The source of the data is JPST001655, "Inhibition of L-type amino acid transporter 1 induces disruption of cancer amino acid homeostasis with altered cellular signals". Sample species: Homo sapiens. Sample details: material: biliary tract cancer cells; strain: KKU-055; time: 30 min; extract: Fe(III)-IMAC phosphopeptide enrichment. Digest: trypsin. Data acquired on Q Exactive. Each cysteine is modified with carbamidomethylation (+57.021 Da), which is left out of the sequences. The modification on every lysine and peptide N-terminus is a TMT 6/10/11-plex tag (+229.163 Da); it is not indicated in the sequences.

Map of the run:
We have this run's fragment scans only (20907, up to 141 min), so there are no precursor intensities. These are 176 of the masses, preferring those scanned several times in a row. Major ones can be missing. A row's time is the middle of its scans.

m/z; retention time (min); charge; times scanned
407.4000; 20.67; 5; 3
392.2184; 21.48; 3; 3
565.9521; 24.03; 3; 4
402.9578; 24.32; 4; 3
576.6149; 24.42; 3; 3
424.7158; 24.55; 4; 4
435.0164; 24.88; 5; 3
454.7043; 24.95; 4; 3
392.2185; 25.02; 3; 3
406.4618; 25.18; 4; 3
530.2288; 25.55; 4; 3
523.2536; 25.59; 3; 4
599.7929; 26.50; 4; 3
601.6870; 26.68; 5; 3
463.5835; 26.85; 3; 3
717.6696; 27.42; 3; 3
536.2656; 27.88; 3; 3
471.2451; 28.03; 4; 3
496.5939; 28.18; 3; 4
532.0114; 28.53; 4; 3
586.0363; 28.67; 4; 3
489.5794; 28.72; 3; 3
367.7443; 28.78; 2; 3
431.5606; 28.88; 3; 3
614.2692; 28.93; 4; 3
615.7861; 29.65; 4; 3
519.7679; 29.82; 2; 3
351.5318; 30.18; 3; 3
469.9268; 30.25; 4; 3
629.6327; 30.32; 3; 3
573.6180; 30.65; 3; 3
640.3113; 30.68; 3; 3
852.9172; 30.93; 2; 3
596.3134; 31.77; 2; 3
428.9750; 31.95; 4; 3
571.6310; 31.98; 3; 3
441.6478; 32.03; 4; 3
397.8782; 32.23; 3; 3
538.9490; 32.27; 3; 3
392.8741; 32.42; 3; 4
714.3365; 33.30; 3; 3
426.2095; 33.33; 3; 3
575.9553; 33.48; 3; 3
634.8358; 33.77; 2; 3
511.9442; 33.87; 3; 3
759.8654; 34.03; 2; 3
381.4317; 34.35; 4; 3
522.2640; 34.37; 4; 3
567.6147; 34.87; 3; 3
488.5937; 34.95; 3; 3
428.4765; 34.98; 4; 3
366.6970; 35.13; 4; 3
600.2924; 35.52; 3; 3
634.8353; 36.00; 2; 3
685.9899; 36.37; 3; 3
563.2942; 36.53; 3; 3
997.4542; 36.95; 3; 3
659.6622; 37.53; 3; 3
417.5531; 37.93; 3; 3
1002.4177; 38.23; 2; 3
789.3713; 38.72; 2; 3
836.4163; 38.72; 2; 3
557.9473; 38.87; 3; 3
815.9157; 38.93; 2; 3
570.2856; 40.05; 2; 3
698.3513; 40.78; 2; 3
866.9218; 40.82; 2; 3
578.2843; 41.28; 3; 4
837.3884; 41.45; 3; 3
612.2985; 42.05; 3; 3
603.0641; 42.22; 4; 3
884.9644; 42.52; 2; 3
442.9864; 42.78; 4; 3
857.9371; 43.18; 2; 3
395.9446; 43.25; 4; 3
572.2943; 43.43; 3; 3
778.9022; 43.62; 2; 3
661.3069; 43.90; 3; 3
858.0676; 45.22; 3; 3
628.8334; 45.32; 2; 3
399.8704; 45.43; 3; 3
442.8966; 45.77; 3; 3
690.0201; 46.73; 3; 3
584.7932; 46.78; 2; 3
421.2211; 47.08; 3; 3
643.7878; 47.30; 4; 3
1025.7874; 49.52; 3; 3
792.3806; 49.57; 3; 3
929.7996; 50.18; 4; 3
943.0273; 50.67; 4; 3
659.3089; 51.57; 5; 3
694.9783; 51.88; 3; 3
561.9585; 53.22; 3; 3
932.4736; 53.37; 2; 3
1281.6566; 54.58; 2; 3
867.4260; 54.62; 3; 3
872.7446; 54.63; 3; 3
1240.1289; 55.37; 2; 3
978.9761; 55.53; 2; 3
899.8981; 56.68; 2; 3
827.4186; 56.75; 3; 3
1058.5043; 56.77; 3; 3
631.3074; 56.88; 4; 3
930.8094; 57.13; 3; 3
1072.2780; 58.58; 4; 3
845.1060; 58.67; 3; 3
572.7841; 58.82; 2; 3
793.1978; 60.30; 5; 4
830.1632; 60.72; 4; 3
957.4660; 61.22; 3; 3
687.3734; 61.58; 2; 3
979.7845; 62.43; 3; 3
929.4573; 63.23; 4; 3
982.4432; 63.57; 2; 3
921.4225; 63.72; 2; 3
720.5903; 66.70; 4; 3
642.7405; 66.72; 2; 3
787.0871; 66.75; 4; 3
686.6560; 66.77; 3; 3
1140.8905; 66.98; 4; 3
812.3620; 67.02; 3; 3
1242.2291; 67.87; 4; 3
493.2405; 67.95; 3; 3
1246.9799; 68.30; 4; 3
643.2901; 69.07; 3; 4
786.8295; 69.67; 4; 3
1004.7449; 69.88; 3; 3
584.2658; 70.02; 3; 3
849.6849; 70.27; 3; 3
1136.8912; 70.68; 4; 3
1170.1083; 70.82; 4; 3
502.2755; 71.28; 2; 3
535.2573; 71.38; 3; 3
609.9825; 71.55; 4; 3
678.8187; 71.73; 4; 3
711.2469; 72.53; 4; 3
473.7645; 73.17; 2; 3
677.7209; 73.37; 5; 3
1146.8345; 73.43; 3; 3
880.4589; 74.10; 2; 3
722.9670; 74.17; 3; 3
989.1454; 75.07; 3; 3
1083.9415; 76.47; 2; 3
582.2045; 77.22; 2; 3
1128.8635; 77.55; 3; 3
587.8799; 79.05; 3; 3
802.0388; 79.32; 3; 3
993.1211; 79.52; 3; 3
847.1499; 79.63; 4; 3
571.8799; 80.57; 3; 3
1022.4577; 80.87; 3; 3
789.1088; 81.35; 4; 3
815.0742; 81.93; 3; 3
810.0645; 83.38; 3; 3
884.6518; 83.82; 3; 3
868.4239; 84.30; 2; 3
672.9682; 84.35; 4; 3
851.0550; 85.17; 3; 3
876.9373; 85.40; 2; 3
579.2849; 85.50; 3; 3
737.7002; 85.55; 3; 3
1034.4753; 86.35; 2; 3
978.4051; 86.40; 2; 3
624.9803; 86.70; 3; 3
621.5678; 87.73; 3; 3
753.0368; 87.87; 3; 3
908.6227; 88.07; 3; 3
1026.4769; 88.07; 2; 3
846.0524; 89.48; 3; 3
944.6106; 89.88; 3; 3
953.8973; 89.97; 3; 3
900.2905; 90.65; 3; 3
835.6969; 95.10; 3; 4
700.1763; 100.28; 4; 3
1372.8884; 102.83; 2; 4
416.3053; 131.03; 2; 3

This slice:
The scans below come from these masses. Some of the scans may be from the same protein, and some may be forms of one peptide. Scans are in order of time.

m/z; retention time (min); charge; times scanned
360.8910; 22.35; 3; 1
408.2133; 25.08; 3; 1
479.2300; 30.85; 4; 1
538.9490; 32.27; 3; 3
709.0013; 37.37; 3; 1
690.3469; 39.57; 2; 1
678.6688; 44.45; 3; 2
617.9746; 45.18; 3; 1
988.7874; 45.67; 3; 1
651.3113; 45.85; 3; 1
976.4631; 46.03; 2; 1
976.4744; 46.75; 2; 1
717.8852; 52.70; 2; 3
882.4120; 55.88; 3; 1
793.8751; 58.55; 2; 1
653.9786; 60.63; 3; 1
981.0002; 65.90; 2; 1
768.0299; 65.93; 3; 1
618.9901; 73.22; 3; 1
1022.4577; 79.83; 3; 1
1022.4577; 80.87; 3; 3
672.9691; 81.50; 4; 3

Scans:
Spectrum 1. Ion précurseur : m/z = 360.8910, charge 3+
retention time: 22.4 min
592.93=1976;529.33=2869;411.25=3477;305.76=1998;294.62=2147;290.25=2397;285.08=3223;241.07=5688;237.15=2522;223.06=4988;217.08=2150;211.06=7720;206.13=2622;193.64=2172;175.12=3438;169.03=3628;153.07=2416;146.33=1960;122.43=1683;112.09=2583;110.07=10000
Labelled peaks: no assignments
Match: no peptide assigned

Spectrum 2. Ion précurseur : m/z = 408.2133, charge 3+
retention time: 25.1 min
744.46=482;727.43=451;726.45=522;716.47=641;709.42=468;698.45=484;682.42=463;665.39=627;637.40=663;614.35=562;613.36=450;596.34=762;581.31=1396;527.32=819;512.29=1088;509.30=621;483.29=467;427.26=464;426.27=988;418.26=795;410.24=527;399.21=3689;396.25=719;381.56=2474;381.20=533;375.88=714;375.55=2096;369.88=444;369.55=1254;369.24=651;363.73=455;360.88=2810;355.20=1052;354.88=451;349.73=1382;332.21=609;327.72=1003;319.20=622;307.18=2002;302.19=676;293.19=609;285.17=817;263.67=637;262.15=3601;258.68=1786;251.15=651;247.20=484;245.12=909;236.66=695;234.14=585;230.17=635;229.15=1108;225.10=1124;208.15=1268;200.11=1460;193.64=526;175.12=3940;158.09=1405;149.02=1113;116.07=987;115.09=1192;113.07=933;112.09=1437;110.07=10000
Labelled peaks:
y1	175.12
y2	262.15
y3	399.21
y3++	200.11
y4	512.29
b1++	193.64
y1-NH3	158.09
y2-NH3	245.12
y3-H2O	381.20
y5-H3PO4	581.31
b2-NH3	426.27
b3-NH3	527.32
b3-H2O++	263.67
b4-H3PO4	613.36
b4-H3PO4++	307.18
b5-H3PO4	726.45
b5-H3PO4++	363.73
parent-H3PO4+++	375.55
internal HS	225.10
internal LH	251.15
immonium H	110.07
immonium R-NH3	112.09
cleaved tag	230.17
Match: RGTS(+79.97)LHSR
ID confidence: 85%
Competing matches: RGT(+79.97)SLHSR [10%]
From: Transmembrane and coiled-coil domains protein 1 (TMCC1, O94876)

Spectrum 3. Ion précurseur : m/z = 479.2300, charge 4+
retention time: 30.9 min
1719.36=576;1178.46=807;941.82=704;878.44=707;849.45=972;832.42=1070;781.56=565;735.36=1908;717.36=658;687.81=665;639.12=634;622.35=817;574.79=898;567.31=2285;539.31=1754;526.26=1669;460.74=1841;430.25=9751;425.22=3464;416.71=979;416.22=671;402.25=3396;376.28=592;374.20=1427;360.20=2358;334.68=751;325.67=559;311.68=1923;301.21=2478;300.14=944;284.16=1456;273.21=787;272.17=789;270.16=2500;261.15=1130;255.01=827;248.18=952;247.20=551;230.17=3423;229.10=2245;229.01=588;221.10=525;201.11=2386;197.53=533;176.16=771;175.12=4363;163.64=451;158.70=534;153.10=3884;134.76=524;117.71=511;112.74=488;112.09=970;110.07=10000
Labelled peaks:
y1	175.12
b1	301.21
b2	430.25
b3	567.31
b3++	284.16
b4++	334.68
y8-H3PO4	849.45
y8-H3PO4++	425.22
y9-H3PO4++	460.74
y10-H3PO4++	526.26
y11-H3PO4++	574.79
b4-H2O++	325.67
b5-H2O++	374.20
b6-H2O	878.44
a1	273.21
a2	402.25
a3	539.31
internal PM-CO	201.11
internal PM	229.10
internal PMA	300.14
immonium H	110.07
immonium R-NH3	112.09
cleaved tag	230.17
Match: AEHTPMAPGGS(+79.97)THRR
ID confidence: 60%
Competing matches: AEHTPMAPGGST(+79.97)HRR [40%]
From: ARF GTPase-activating protein GIT1 (GIT1, Q9Y2X7)

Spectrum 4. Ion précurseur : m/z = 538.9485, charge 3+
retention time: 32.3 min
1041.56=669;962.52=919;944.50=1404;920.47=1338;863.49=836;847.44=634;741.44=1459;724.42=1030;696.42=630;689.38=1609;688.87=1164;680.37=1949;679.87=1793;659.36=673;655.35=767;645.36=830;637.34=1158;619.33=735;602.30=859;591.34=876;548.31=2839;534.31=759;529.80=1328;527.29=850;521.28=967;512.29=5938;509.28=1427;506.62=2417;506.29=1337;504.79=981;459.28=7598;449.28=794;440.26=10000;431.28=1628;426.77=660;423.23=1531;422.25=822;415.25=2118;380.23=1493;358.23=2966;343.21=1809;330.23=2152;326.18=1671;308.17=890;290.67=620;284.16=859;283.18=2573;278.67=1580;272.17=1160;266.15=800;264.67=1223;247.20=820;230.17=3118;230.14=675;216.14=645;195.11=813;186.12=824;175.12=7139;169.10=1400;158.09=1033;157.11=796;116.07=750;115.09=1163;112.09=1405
Labelled peaks:
y1	175.12
y3	343.21
y4	440.26
b1	358.23
b2	459.28
b5	724.42
b7++	504.79
y1-H2O	157.11
y1-NH3	158.09
y3-NH3	326.18
y4-H2O	422.25
y4-NH3	423.23
y5-H3PO4	509.28
y6-H3PO4	637.34
y10-H3PO4++	529.80
b6-NH3	863.49
a1	330.23
a2	431.28
a5	696.42
parent-H3PO4+++	506.29
internal PA	169.10
internal PP	195.11
internal PPA	266.15
immonium R-NH3	112.09
cleaved tag	230.17
parent-H3PO4+++ 13C	506.62
Match: QTPPARQS(+79.97)PPAR
ID confidence: 99%
From: Melanoma-associated antigen D1 (MAGED1, Q9Y5V3)

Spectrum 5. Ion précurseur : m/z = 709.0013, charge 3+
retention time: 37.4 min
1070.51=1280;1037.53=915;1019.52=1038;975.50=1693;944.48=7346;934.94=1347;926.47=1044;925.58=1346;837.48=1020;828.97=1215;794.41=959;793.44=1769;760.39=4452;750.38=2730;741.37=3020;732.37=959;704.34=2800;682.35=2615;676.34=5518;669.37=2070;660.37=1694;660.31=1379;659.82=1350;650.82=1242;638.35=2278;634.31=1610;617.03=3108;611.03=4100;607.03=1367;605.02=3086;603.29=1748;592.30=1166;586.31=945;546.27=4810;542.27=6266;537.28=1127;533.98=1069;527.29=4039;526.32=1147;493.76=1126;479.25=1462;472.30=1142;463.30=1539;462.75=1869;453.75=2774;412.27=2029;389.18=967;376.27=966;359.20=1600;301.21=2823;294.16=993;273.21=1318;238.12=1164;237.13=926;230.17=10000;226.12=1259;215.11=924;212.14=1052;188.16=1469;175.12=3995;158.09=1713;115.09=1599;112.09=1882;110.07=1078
Labelled peaks:
y1	175.12
y6	592.30
y8	760.39
y10	944.48
b4	546.27
b5	603.29
b6	704.34
b8++	479.25
y1-NH3	158.09
y2-NH3	215.11
y4-NH3	389.18
y10-H2O	926.47
y12-H3PO4	1070.51
y16-H3PO4++	741.37
b10-H3PO4++	542.27
b12-H3PO4++	634.31
parent-H3PO4+++	676.34
immonium R-NH3	112.09
cleaved tag	230.17
Match: GGSDGTPRGS(+79.97)PSPASVSSGR
ID confidence: 90%
From: Serine/threonine-protein kinase A-Raf (ARAF, P10398)

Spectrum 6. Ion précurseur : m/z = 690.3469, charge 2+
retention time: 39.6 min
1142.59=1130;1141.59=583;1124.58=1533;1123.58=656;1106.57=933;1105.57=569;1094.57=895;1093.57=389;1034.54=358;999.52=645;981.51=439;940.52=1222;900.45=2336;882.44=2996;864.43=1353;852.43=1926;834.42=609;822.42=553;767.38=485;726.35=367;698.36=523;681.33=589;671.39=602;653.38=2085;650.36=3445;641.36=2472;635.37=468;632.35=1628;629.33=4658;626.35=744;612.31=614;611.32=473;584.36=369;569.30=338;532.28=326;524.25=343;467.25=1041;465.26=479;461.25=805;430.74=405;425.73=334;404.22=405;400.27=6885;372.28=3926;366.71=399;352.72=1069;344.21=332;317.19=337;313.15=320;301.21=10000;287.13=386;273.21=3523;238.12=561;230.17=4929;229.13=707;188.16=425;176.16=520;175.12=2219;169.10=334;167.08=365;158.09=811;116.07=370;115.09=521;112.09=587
Labelled peaks:
y1	175.12
y3	317.19
y4	404.22
y5	461.25
y6	532.28
y7	629.33
b1	301.21
b2	400.27
b4	584.36
y1-NH3	158.09
y2-NH3	229.13
y7-H2O	611.32
y7-NH3	612.31
y8-H3PO4	698.36
y10-H3PO4	882.44
y11-H3PO4	981.51
b5-H3PO4	653.38
a1	273.21
a2	372.28
parent-H3PO4++	641.36
internal PA	169.10
internal AGSA	287.13
internal PAGS	313.15
immonium R-NH3	112.09
cleaved tag	230.17
Match: AVPSS(+79.97)PAGSAAR
ID confidence: 99%
From: Coiled-coil domain-containing protein 117 (CCDC117, Q8IWD4)

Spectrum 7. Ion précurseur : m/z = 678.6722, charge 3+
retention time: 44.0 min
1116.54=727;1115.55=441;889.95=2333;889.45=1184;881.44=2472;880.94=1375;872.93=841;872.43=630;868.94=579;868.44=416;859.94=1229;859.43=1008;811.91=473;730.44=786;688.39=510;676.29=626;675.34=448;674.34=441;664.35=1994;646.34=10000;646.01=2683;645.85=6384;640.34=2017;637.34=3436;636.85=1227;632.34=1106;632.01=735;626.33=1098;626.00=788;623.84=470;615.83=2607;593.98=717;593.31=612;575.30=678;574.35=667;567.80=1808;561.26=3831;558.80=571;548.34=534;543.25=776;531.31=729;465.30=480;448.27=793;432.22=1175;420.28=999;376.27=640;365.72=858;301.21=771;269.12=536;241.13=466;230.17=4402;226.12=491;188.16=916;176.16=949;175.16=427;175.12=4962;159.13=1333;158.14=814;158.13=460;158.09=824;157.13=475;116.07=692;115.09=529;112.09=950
Labelled peaks: no assignments
Match: unassigned

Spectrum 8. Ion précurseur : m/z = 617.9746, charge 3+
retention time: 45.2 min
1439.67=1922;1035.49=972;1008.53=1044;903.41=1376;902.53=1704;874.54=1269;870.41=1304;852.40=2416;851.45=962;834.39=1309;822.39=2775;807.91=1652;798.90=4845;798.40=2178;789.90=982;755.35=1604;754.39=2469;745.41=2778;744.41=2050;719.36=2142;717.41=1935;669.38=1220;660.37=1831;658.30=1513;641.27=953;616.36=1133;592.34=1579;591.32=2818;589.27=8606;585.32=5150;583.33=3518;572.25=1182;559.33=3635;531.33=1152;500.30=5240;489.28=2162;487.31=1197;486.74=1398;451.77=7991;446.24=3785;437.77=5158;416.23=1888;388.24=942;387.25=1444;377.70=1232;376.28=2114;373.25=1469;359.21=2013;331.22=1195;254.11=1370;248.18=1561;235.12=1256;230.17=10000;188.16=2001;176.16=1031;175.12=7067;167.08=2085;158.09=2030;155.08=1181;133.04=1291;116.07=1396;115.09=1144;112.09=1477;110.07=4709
Labelled peaks:
y1	175.12
y5	589.27
b2	416.23
b3++	387.25
b4	902.53
b4++	451.77
b5++	500.30
y1-NH3	158.09
y5-NH3	572.25
y6-H3PO4	658.30
y7-H3PO4	755.35
y8-H3PO4	852.40
b7-H3PO4++	583.33
b9-H3PO4++	660.37
a2	388.24
a4	874.54
parent-H3PO4+++	585.32
immonium R-NH3	112.09
cleaved tag	230.17
Match: GEKEPPS(+79.97)PGMER
ID confidence: 99%
From: Ribosomal RNA processing protein 1 homolog A (RRP1, P56182)

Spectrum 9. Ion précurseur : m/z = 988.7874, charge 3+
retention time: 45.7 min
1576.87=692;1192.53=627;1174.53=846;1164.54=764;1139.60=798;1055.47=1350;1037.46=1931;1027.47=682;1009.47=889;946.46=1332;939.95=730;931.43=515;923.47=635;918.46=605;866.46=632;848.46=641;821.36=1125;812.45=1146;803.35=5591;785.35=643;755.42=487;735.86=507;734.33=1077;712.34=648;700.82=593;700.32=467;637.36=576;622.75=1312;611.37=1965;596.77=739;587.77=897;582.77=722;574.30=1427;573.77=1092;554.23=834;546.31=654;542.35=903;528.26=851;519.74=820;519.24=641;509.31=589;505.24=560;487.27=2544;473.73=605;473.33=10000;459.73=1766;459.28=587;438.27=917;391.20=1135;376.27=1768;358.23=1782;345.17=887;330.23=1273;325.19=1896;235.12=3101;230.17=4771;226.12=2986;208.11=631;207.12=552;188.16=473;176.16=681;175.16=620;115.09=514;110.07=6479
Labelled peaks:
y1	376.27
y2	473.33
b1	358.23
b2	487.27
b3	574.30
b4	734.33
b5	821.36
b7	1055.47
b8	1192.53
b8++	596.77
y3-H3PO4	542.35
b5-H2O	803.35
b7-H2O	1037.46
b7-H2O++	519.24
b8-H2O	1174.53
b8-H2O++	587.77
b10-H2O++	700.32
a1	330.23
a2	459.28
a3	546.31
a7	1027.47
a8	1164.54
internal PH-CO	207.12
internal PQ	226.12
internal PH	235.12
internal PQV	325.19
internal PQVL	438.27
internal PQVLA	509.31
internal PQVLAQ	637.36
immonium H	110.07
cleaved tag	230.17
b7-H2O++ 13C	519.74
b10-H2O++ 13C	700.82
Match: QESCSPHHPQVLAQQGSGS(+79.97)S(+79.97)PK
ID confidence: 40%
Competing matches: QESCSPHHPQVLAQQGS(+79.97)GSS(+79.97)PK [40%]; QESCS(+79.97)PHHPQVLAQQGSGSS(+79.97)PK [5%]
From: Zinc finger protein 687 (ZNF687, Q8N1G0)

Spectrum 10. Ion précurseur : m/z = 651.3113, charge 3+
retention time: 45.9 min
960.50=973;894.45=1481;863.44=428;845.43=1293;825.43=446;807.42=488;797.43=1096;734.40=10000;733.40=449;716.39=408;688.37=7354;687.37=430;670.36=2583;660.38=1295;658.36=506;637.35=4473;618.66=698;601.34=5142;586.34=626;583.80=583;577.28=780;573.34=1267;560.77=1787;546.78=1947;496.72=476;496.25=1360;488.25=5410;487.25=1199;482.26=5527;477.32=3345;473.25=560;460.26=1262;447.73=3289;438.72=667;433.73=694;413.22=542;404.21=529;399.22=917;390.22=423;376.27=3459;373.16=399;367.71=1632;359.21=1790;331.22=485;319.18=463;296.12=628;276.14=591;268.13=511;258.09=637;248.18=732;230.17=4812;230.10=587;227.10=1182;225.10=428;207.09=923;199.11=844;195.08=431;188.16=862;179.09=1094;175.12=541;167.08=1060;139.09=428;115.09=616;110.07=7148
Labelled peaks:
y1	376.27
y2	477.32
y3	637.35
y3++	319.18
y4	734.40
y4++	367.71
y5	863.44
y6	960.50
b1	359.21
b2	488.25
b3	601.34
b4	688.37
b5	825.43
b5++	413.22
b6++	496.72
y4-H2O	716.39
y5-H2O	845.43
y8-H3PO4++	583.80
b4-H2O	670.36
b5-H2O	807.42
b5-H2O++	404.21
b6-H3PO4	894.45
b6-H3PO4++	447.73
b7-H3PO4++	496.25
b8-H3PO4++	560.77
a1	331.22
a2	460.26
a3	573.34
a4	660.38
a5	797.43
parent-H3PO4+++	618.66
internal PE-CO	199.11
internal SH-H2O	207.09
internal SH	225.10
internal PE	227.10
internal PC-CO	230.10
internal PC	258.09
immonium H	110.07
cleaved tag	230.17
Match: EELSHS(+79.97)PEPCTK
ID confidence: 99%
From: Lysine-specific demethylase 5C (KDM5C, P41229)

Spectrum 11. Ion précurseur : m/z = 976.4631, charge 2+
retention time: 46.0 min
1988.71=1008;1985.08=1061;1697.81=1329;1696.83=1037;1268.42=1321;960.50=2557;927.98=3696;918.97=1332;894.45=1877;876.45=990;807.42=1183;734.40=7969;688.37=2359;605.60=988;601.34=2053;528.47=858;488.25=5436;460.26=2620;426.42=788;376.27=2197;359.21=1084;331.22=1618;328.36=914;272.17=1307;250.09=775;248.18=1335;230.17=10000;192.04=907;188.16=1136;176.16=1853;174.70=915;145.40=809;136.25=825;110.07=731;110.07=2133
Same neutral mass as scan 10, in a different charge state and at about the same time. The peaks in common include that scan's b1, b2, b3, b4, y1, y4 and y6.
Labelled peaks:
y1	376.27
y4	734.40
y6	960.50
b1	359.21
b2	488.25
b3	601.34
b4	688.37
b5-H2O	807.42
b6-H3PO4	894.45
a1	331.22
a2	460.26
immonium H	110.07
cleaved tag	230.17
Match: EELSHS(+79.97)PEPCTK
ID confidence: 99%
From: Lysine-specific demethylase 5C (KDM5C, P41229)

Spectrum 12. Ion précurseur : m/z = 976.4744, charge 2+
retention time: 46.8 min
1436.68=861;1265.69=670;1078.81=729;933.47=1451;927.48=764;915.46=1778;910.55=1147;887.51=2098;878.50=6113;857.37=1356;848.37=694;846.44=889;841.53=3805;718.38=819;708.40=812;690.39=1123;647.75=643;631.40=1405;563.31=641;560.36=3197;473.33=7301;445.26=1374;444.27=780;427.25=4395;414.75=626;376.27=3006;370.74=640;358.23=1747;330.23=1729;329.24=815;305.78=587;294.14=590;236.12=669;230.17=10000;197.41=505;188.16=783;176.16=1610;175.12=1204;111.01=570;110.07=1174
Labelled peaks:
y1	376.27
y2	473.33
y3	560.36
y4	631.40
y6	841.53
b1	358.23
y7-H3PO4	910.55
b2-H3PO4	427.25
b5-H3PO4	718.38
b6-H3PO4	846.44
a1	330.23
parent-H3PO4++	927.48
immonium H	110.07
cleaved tag	230.17
Match: QS(+79.97)PGHQS(+79.97)PLASPK
ID confidence: 99%
From: Zinc finger protein 687 (ZNF687, Q8N1G0)

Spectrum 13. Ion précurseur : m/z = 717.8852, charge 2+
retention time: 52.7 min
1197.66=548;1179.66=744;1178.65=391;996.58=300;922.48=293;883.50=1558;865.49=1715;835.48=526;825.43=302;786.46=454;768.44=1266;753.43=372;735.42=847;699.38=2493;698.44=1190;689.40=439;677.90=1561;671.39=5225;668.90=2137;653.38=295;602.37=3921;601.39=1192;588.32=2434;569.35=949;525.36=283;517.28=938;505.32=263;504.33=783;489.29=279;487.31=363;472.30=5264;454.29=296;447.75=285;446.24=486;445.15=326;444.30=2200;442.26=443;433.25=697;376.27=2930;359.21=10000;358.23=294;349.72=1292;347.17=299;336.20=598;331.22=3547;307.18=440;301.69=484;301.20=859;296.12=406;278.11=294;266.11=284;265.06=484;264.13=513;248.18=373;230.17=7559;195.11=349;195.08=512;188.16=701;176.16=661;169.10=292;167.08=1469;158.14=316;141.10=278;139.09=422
Labelled peaks:
y1	376.27
y2	505.32
y3	602.37
b1	359.21
b2	472.30
b3	569.35
y2-H2O	487.31
y4-H3PO4	671.39
y4-H3PO4++	336.20
y5-H3PO4	768.44
y6-H3PO4	865.49
y6-H3PO4++	433.25
b2-H2O	454.29
b5-H3PO4	735.42
a1	331.22
a2	444.30
parent-H3PO4++	668.90
internal PP	195.11
internal PS(+79.97)	265.06
cleaved tag	230.17
Match: ELPPS(+79.97)PEK
ID confidence: 99%
From: Microtubule-associated protein 4 (MAP4, P27816)

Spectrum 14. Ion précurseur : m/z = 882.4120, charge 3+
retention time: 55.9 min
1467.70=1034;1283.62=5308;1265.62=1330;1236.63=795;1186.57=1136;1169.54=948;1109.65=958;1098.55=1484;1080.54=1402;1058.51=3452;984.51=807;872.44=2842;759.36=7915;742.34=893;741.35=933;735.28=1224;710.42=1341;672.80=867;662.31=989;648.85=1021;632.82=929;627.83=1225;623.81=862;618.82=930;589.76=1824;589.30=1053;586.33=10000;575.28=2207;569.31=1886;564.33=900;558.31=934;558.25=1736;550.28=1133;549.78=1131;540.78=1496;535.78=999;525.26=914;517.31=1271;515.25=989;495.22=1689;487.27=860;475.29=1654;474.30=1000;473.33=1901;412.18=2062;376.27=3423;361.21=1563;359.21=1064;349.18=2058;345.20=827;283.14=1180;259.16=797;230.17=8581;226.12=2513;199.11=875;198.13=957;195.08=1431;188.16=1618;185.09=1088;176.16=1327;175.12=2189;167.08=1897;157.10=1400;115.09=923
Labelled peaks:
y1	175.12
y3	349.18
y5	575.28
y6	662.31
y7	759.36
y8	872.44
y10	1058.51
y11	1186.57
y12	1283.62
y14	1467.70
b1	361.21
b2	517.31
b2++	259.16
b8++	589.76
y5-NH3	558.25
y7-H2O	741.35
y7-NH3	742.34
y11-NH3	1169.54
y12-H2O	1265.62
b3-H3PO4	586.33
b8-H3PO4	1080.54
b8-H3PO4++	540.78
b9-H3PO4++	589.30
b10-H3PO4++	632.82
b10-H2O++	672.80
internal PS-CO	157.10
internal PS-H2O	167.08
internal PS	185.09
internal PQ	226.12
internal PQG	283.14
internal PQGE	412.18
internal PPGEN	495.22
internal PQGEL	525.26
cleaved tag	230.17
Match: MRS(+79.97)PPGENPSPQGELPSPESSR
ID confidence: 95%
From: Zinc finger protein 496 (ZNF496, Q96IT1)

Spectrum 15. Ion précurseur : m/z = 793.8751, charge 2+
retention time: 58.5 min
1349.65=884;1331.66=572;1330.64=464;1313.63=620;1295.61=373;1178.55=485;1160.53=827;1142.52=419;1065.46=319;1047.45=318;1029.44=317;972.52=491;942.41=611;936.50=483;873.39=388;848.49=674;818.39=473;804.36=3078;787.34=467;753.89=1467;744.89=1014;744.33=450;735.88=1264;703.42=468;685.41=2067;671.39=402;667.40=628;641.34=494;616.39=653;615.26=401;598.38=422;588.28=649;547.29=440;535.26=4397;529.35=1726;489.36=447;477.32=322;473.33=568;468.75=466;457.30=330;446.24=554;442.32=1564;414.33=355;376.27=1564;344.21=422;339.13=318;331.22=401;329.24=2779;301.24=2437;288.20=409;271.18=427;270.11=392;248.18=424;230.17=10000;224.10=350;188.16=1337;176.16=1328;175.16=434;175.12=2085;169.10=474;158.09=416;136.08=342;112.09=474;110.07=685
Labelled peaks:
y1	175.12
y2	288.20
y4	535.26
y7	804.36
b1	329.24
b2	442.32
b3	529.35
b4	616.39
y1-NH3	158.09
y2-NH3	271.18
y7-NH3	787.34
y8-H3PO4	873.39
y10-H3PO4	1047.45
y11-H3PO4	1160.53
b4-H2O	598.38
b5-H3PO4	685.41
a1	301.24
a2	414.33
parent-H3PO4++	744.89
internal PGD	270.11
immonium R-NH3	112.09
cleaved tag	230.17
Match: VLSSS(+79.97)PGDSCLR
ID confidence: 98%
From: Pumilio homolog 1 (PUM1, Q14671)

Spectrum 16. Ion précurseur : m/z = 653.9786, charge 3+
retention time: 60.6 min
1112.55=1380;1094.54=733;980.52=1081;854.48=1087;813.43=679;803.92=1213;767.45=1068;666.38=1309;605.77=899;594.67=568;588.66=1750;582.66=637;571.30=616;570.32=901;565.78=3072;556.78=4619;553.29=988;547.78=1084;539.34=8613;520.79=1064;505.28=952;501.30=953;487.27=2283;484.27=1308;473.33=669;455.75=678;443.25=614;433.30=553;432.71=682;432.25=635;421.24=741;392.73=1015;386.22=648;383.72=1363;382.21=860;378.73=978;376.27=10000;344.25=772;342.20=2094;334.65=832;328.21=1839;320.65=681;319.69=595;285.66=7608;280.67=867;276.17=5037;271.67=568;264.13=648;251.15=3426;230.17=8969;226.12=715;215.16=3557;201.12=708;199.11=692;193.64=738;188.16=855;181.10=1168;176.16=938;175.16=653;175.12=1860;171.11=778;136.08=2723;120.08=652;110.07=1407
Labelled peaks:
y1	376.27
y2	539.34
y4	767.45
y5	854.48
b1++	193.64
b2	501.30
b2++	251.15
b3++	334.65
y7-H3PO4	980.52
b2-NH3	484.27
b3-H3PO4	570.32
b3-H3PO4++	285.66
b4-H3PO4++	342.20
b5-H3PO4++	392.73
b5-H2O++	432.71
b6-H3PO4++	421.24
b9-H3PO4++	605.77
immonium Y	136.08
cleaved tag	230.17
Match: RDS(+79.97)LTGS(+79.97)SDLYK
ID confidence: 75%
Competing matches: RDS(+79.97)LTGSS(+79.97)DLYK [15%]; RDS(+79.97)LT(+79.97)GSSDLYK [10%]
From: Pumilio homolog 1 (PUM1, Q14671)

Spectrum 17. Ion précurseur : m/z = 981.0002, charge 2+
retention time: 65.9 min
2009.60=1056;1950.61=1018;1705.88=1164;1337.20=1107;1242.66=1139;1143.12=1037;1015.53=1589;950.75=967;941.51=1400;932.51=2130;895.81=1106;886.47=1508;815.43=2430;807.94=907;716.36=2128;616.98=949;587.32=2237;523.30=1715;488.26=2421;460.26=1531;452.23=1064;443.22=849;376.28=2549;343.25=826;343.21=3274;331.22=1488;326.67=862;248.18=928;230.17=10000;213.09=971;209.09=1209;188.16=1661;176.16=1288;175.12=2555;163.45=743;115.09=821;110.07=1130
Labelled peaks:
y1	175.12
y3	343.21
b2	488.26
b3	587.32
b4	716.36
b5	815.43
b6	886.47
y5-H3PO4	523.30
a1	331.22
a2	460.26
cleaved tag	230.17
Match: EEVEVAQVQVPT(+79.97)PAR
ID confidence: 99%
From: tRNA (guanine(27)-N(2))-dimethyltransferase (TRMT1L, Q7Z2T5)

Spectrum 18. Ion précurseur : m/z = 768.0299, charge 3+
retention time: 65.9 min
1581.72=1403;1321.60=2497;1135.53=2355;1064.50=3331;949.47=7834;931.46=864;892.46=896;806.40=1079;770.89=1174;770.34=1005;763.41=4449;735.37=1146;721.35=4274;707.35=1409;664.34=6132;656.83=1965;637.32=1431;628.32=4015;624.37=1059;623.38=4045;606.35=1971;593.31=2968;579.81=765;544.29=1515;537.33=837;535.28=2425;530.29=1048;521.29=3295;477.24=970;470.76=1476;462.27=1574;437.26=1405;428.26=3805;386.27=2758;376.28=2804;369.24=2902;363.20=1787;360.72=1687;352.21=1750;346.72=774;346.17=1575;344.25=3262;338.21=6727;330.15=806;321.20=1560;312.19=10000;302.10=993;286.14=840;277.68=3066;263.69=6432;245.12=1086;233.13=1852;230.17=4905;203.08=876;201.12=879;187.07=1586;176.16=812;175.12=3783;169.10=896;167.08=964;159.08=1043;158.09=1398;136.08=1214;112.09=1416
Labelled peaks:
y1	175.12
y3	363.20
y4	462.27
y5	593.31
y6	664.34
y7	763.41
y8	892.46
y9	949.47
y10	1064.50
y11	1135.53
y13	1321.60
y15	1581.72
b1	386.27
b3++	277.68
b12++	770.34
y1-NH3	158.09
y2-NH3	245.12
y3-NH3	346.17
y9-H2O	931.46
b3-NH3	537.33
b4-H3PO4	623.38
b4-H3PO4++	312.19
b5-H3PO4++	360.72
b7-H3PO4++	470.76
b8-H3PO4++	535.28
b10-H3PO4++	628.32
b11-H3PO4++	656.83
b13-H3PO4++	770.89
b14-H3PO4++	806.40
parent-H3PO4+++	735.37
internal GE-CO	159.08
internal PA	169.10
internal GE	187.07
internal VT	201.12
internal AM	203.08
internal GEV	286.14
internal DGE	302.10
immonium R-NH3	112.09
immonium Y	136.08
cleaved tag	230.17
Match: RPAS(+79.97)PYGEADGEVAMVTSR
ID confidence: 99%
From: Transcription factor SOX-5 (SOX5, P35711)

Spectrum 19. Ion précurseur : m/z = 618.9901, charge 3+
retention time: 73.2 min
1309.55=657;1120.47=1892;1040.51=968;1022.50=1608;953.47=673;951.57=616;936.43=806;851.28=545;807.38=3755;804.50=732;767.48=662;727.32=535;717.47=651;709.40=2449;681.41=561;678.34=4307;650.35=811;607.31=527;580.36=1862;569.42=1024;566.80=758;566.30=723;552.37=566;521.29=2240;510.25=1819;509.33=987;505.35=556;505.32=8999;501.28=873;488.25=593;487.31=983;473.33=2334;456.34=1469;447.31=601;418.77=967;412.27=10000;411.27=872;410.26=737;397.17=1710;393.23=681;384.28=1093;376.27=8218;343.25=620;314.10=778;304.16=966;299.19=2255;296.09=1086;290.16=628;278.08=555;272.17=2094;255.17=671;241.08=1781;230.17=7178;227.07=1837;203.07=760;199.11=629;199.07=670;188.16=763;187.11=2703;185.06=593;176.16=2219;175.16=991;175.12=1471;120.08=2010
Labelled peaks:
y1	376.27
y2	505.32
y4	717.47
y5	804.50
b1	397.17
b2	510.25
b3	607.31
b4	678.34
b5	807.38
b6	936.43
y2-H2O	487.31
b2-H3PO4	412.27
b3-H3PO4	509.33
b4-H3PO4	580.36
b5-H3PO4	709.40
b7-H3PO4	953.47
b8-H3PO4	1040.51
b8-H2O	1120.47
a4	650.35
internal DS-H2O	185.06
internal SV	187.11
internal DS	203.07
cleaved tag	230.17
Match: S(+79.97)LPAEEDSVLEK
ID confidence: 99%
From: Microtubule-associated protein 4 (MAP4, P27816)

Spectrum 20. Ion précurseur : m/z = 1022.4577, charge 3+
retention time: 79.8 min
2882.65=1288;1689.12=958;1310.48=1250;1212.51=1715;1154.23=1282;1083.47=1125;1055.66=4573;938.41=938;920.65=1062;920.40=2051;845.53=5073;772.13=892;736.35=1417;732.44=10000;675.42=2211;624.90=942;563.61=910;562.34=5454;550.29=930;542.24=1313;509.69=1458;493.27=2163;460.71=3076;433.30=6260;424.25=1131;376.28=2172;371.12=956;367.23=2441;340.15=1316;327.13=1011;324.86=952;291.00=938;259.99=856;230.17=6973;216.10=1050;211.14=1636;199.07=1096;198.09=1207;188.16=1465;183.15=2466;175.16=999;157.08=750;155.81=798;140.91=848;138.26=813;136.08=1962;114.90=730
Labelled peaks:
y1	376.28
y2	433.30
y3	562.34
y4	675.42
y5	732.44
y6	845.53
y8	1055.66
b1	367.23
b2	424.25
b3-H3PO4	493.27
b4-H3PO4	550.29
b6-H3PO4	736.35
b8-H3PO4++	509.69
b10-H3PO4	1310.48
internal PL-CO	183.15
internal NT-H2O	198.09
internal PL	211.14
internal NT	216.10
immonium Y	136.08
cleaved tag	230.17
Match: HGS(+79.97)GADS(+79.97)DYENTQSGDPLLGLEGK
ID confidence: 55%
Competing matches: HGS(+79.97)GADSDY(+79.97)ENTQSGDPLLGLEGK [20%]; HGS(+79.97)GADSDYENTQS(+79.97)GDPLLGLEGK [5%]; HGSGADS(+79.97)DY(+79.97)ENTQSGDPLLGLEGK [5%]
From: ARF GTPase-activating protein GIT1 (GIT1, Q9Y2X7)

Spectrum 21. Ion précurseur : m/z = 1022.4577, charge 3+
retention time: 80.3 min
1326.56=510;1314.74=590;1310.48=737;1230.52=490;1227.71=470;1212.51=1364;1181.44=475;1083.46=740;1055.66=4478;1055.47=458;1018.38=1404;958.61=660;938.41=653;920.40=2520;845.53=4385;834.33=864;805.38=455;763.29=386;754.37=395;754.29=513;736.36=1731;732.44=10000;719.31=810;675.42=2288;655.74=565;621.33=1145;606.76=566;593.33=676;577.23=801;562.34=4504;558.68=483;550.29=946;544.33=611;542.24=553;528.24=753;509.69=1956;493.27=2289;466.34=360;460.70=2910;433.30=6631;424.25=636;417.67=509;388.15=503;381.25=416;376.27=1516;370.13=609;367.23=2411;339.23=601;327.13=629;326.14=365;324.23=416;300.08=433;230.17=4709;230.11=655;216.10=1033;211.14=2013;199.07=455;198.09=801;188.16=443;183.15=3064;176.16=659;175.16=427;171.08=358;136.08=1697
Labelled peaks:
y1	376.27
y2	433.30
y3	562.34
y4	675.42
y5	732.44
y6	845.53
y7	958.61
y8	1055.66
y10	1227.71
y11	1314.74
b1	367.23
b2	424.25
b5	719.31
b6	834.33
b6++	417.67
b8++	558.68
y3-H2O	544.33
b3-H3PO4	493.27
b4-H3PO4	550.29
b5-H3PO4	621.33
b6-H3PO4	736.36
b8-H3PO4	1018.38
b8-H3PO4++	509.69
b9-H3PO4	1181.44
b10-H3PO4	1310.48
b10-H3PO4++	655.74
b12-H3PO4++	763.29
a1	339.23
internal PL-CO	183.15
internal NT-H2O	198.09
internal PL	211.14
internal NT	216.10
internal TQ	230.11
internal PLL	324.23
internal PLLG	381.25
internal QSGD	388.15
immonium Y	136.08
cleaved tag	230.17
Match: HGS(+79.97)GADS(+79.97)DYENTQSGDPLLGLEGK
ID confidence: 98%
From: ARF GTPase-activating protein GIT1 (GIT1, Q9Y2X7)

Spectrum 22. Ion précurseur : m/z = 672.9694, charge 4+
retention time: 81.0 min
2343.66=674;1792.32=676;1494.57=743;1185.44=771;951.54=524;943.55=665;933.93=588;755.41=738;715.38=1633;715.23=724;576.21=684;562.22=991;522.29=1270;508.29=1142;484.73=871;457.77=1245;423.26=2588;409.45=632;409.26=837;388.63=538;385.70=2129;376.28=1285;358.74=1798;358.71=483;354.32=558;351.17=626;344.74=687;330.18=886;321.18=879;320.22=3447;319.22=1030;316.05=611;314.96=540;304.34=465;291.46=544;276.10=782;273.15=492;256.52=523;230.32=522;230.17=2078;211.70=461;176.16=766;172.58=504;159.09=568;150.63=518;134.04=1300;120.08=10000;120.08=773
Labelled peaks: no assignments
Match: no confident match

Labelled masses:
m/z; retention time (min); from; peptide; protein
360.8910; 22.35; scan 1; unassigned; -
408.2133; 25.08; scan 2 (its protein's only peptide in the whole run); RGTS(+79.97)LHSR (site uncertain); TMCC1 (rests on one peptide)
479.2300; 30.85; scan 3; AEHTPMAPGGS(+79.97)THRR (site uncertain); GIT1
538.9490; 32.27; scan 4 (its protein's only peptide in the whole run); QTPPARQS(+79.97)PPAR; MAGED1 (rests on one peptide)
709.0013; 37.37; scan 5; GGSDGTPRGS(+79.97)PSPASVSSGR; ARAF
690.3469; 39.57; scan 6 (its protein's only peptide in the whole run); AVPSS(+79.97)PAGSAAR; CCDC117 (rests on one peptide)
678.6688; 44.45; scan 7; unassigned; -
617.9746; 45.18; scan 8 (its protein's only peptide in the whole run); GEKEPPS(+79.97)PGMER; RRP1 (rests on one peptide)
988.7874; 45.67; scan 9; QESCSPHHPQVLAQQGSGS(+79.97)S(+79.97)PK (site uncertain); ZNF687
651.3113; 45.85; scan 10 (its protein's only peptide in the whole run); EELSHS(+79.97)PEPCTK; KDM5C (rests on one peptide)
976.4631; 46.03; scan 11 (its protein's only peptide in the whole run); EELSHS(+79.97)PEPCTK; KDM5C (rests on one peptide)
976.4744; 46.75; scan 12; QS(+79.97)PGHQS(+79.97)PLASPK; ZNF687
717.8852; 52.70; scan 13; ELPPS(+79.97)PEK; MAP4
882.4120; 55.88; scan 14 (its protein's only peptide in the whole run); MRS(+79.97)PPGENPSPQGELPSPESSR; ZNF496 (rests on one peptide)
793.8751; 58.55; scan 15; VLSSS(+79.97)PGDSCLR; PUM1
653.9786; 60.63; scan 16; RDS(+79.97)LTGS(+79.97)SDLYK (site uncertain); PUM1
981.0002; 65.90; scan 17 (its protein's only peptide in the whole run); EEVEVAQVQVPT(+79.97)PAR; TRMT1L (rests on one peptide)
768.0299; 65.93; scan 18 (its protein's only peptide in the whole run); RPAS(+79.97)PYGEADGEVAMVTSR; SOX5 (rests on one peptide)
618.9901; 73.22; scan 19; S(+79.97)LPAEEDSVLEK; MAP4
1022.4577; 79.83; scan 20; HGS(+79.97)GADS(+79.97)DYENTQSGDPLLGLEGK (site uncertain); GIT1
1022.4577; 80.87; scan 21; HGS(+79.97)GADS(+79.97)DYENTQSGDPLLGLEGK; GIT1
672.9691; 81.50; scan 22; unassigned; -

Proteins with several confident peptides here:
- Scans 3, 20 and 21: 2 peptides of ARF GTPase-activating protein GIT1 (GIT1, Q9Y2X7). These scans cover residues 488-502 and 590-613 of its 761 residues.
- Scans 9 and 12: 2 peptides of Zinc finger protein 687 (ZNF687, Q8N1G0). These scans cover residues 223-244 and 265-277 of its 1237 residues.
- Scans 13 and 19: 2 peptides of Microtubule-associated protein 4 (MAP4, P27816). These scans cover residues 636-647 and 692-699 of its 1152 residues.
- Scans 15 and 16: 2 peptides of Pumilio homolog 1 (PUM1, Q14671). These scans cover residues 225-236 and 707-718 of its 1186 residues.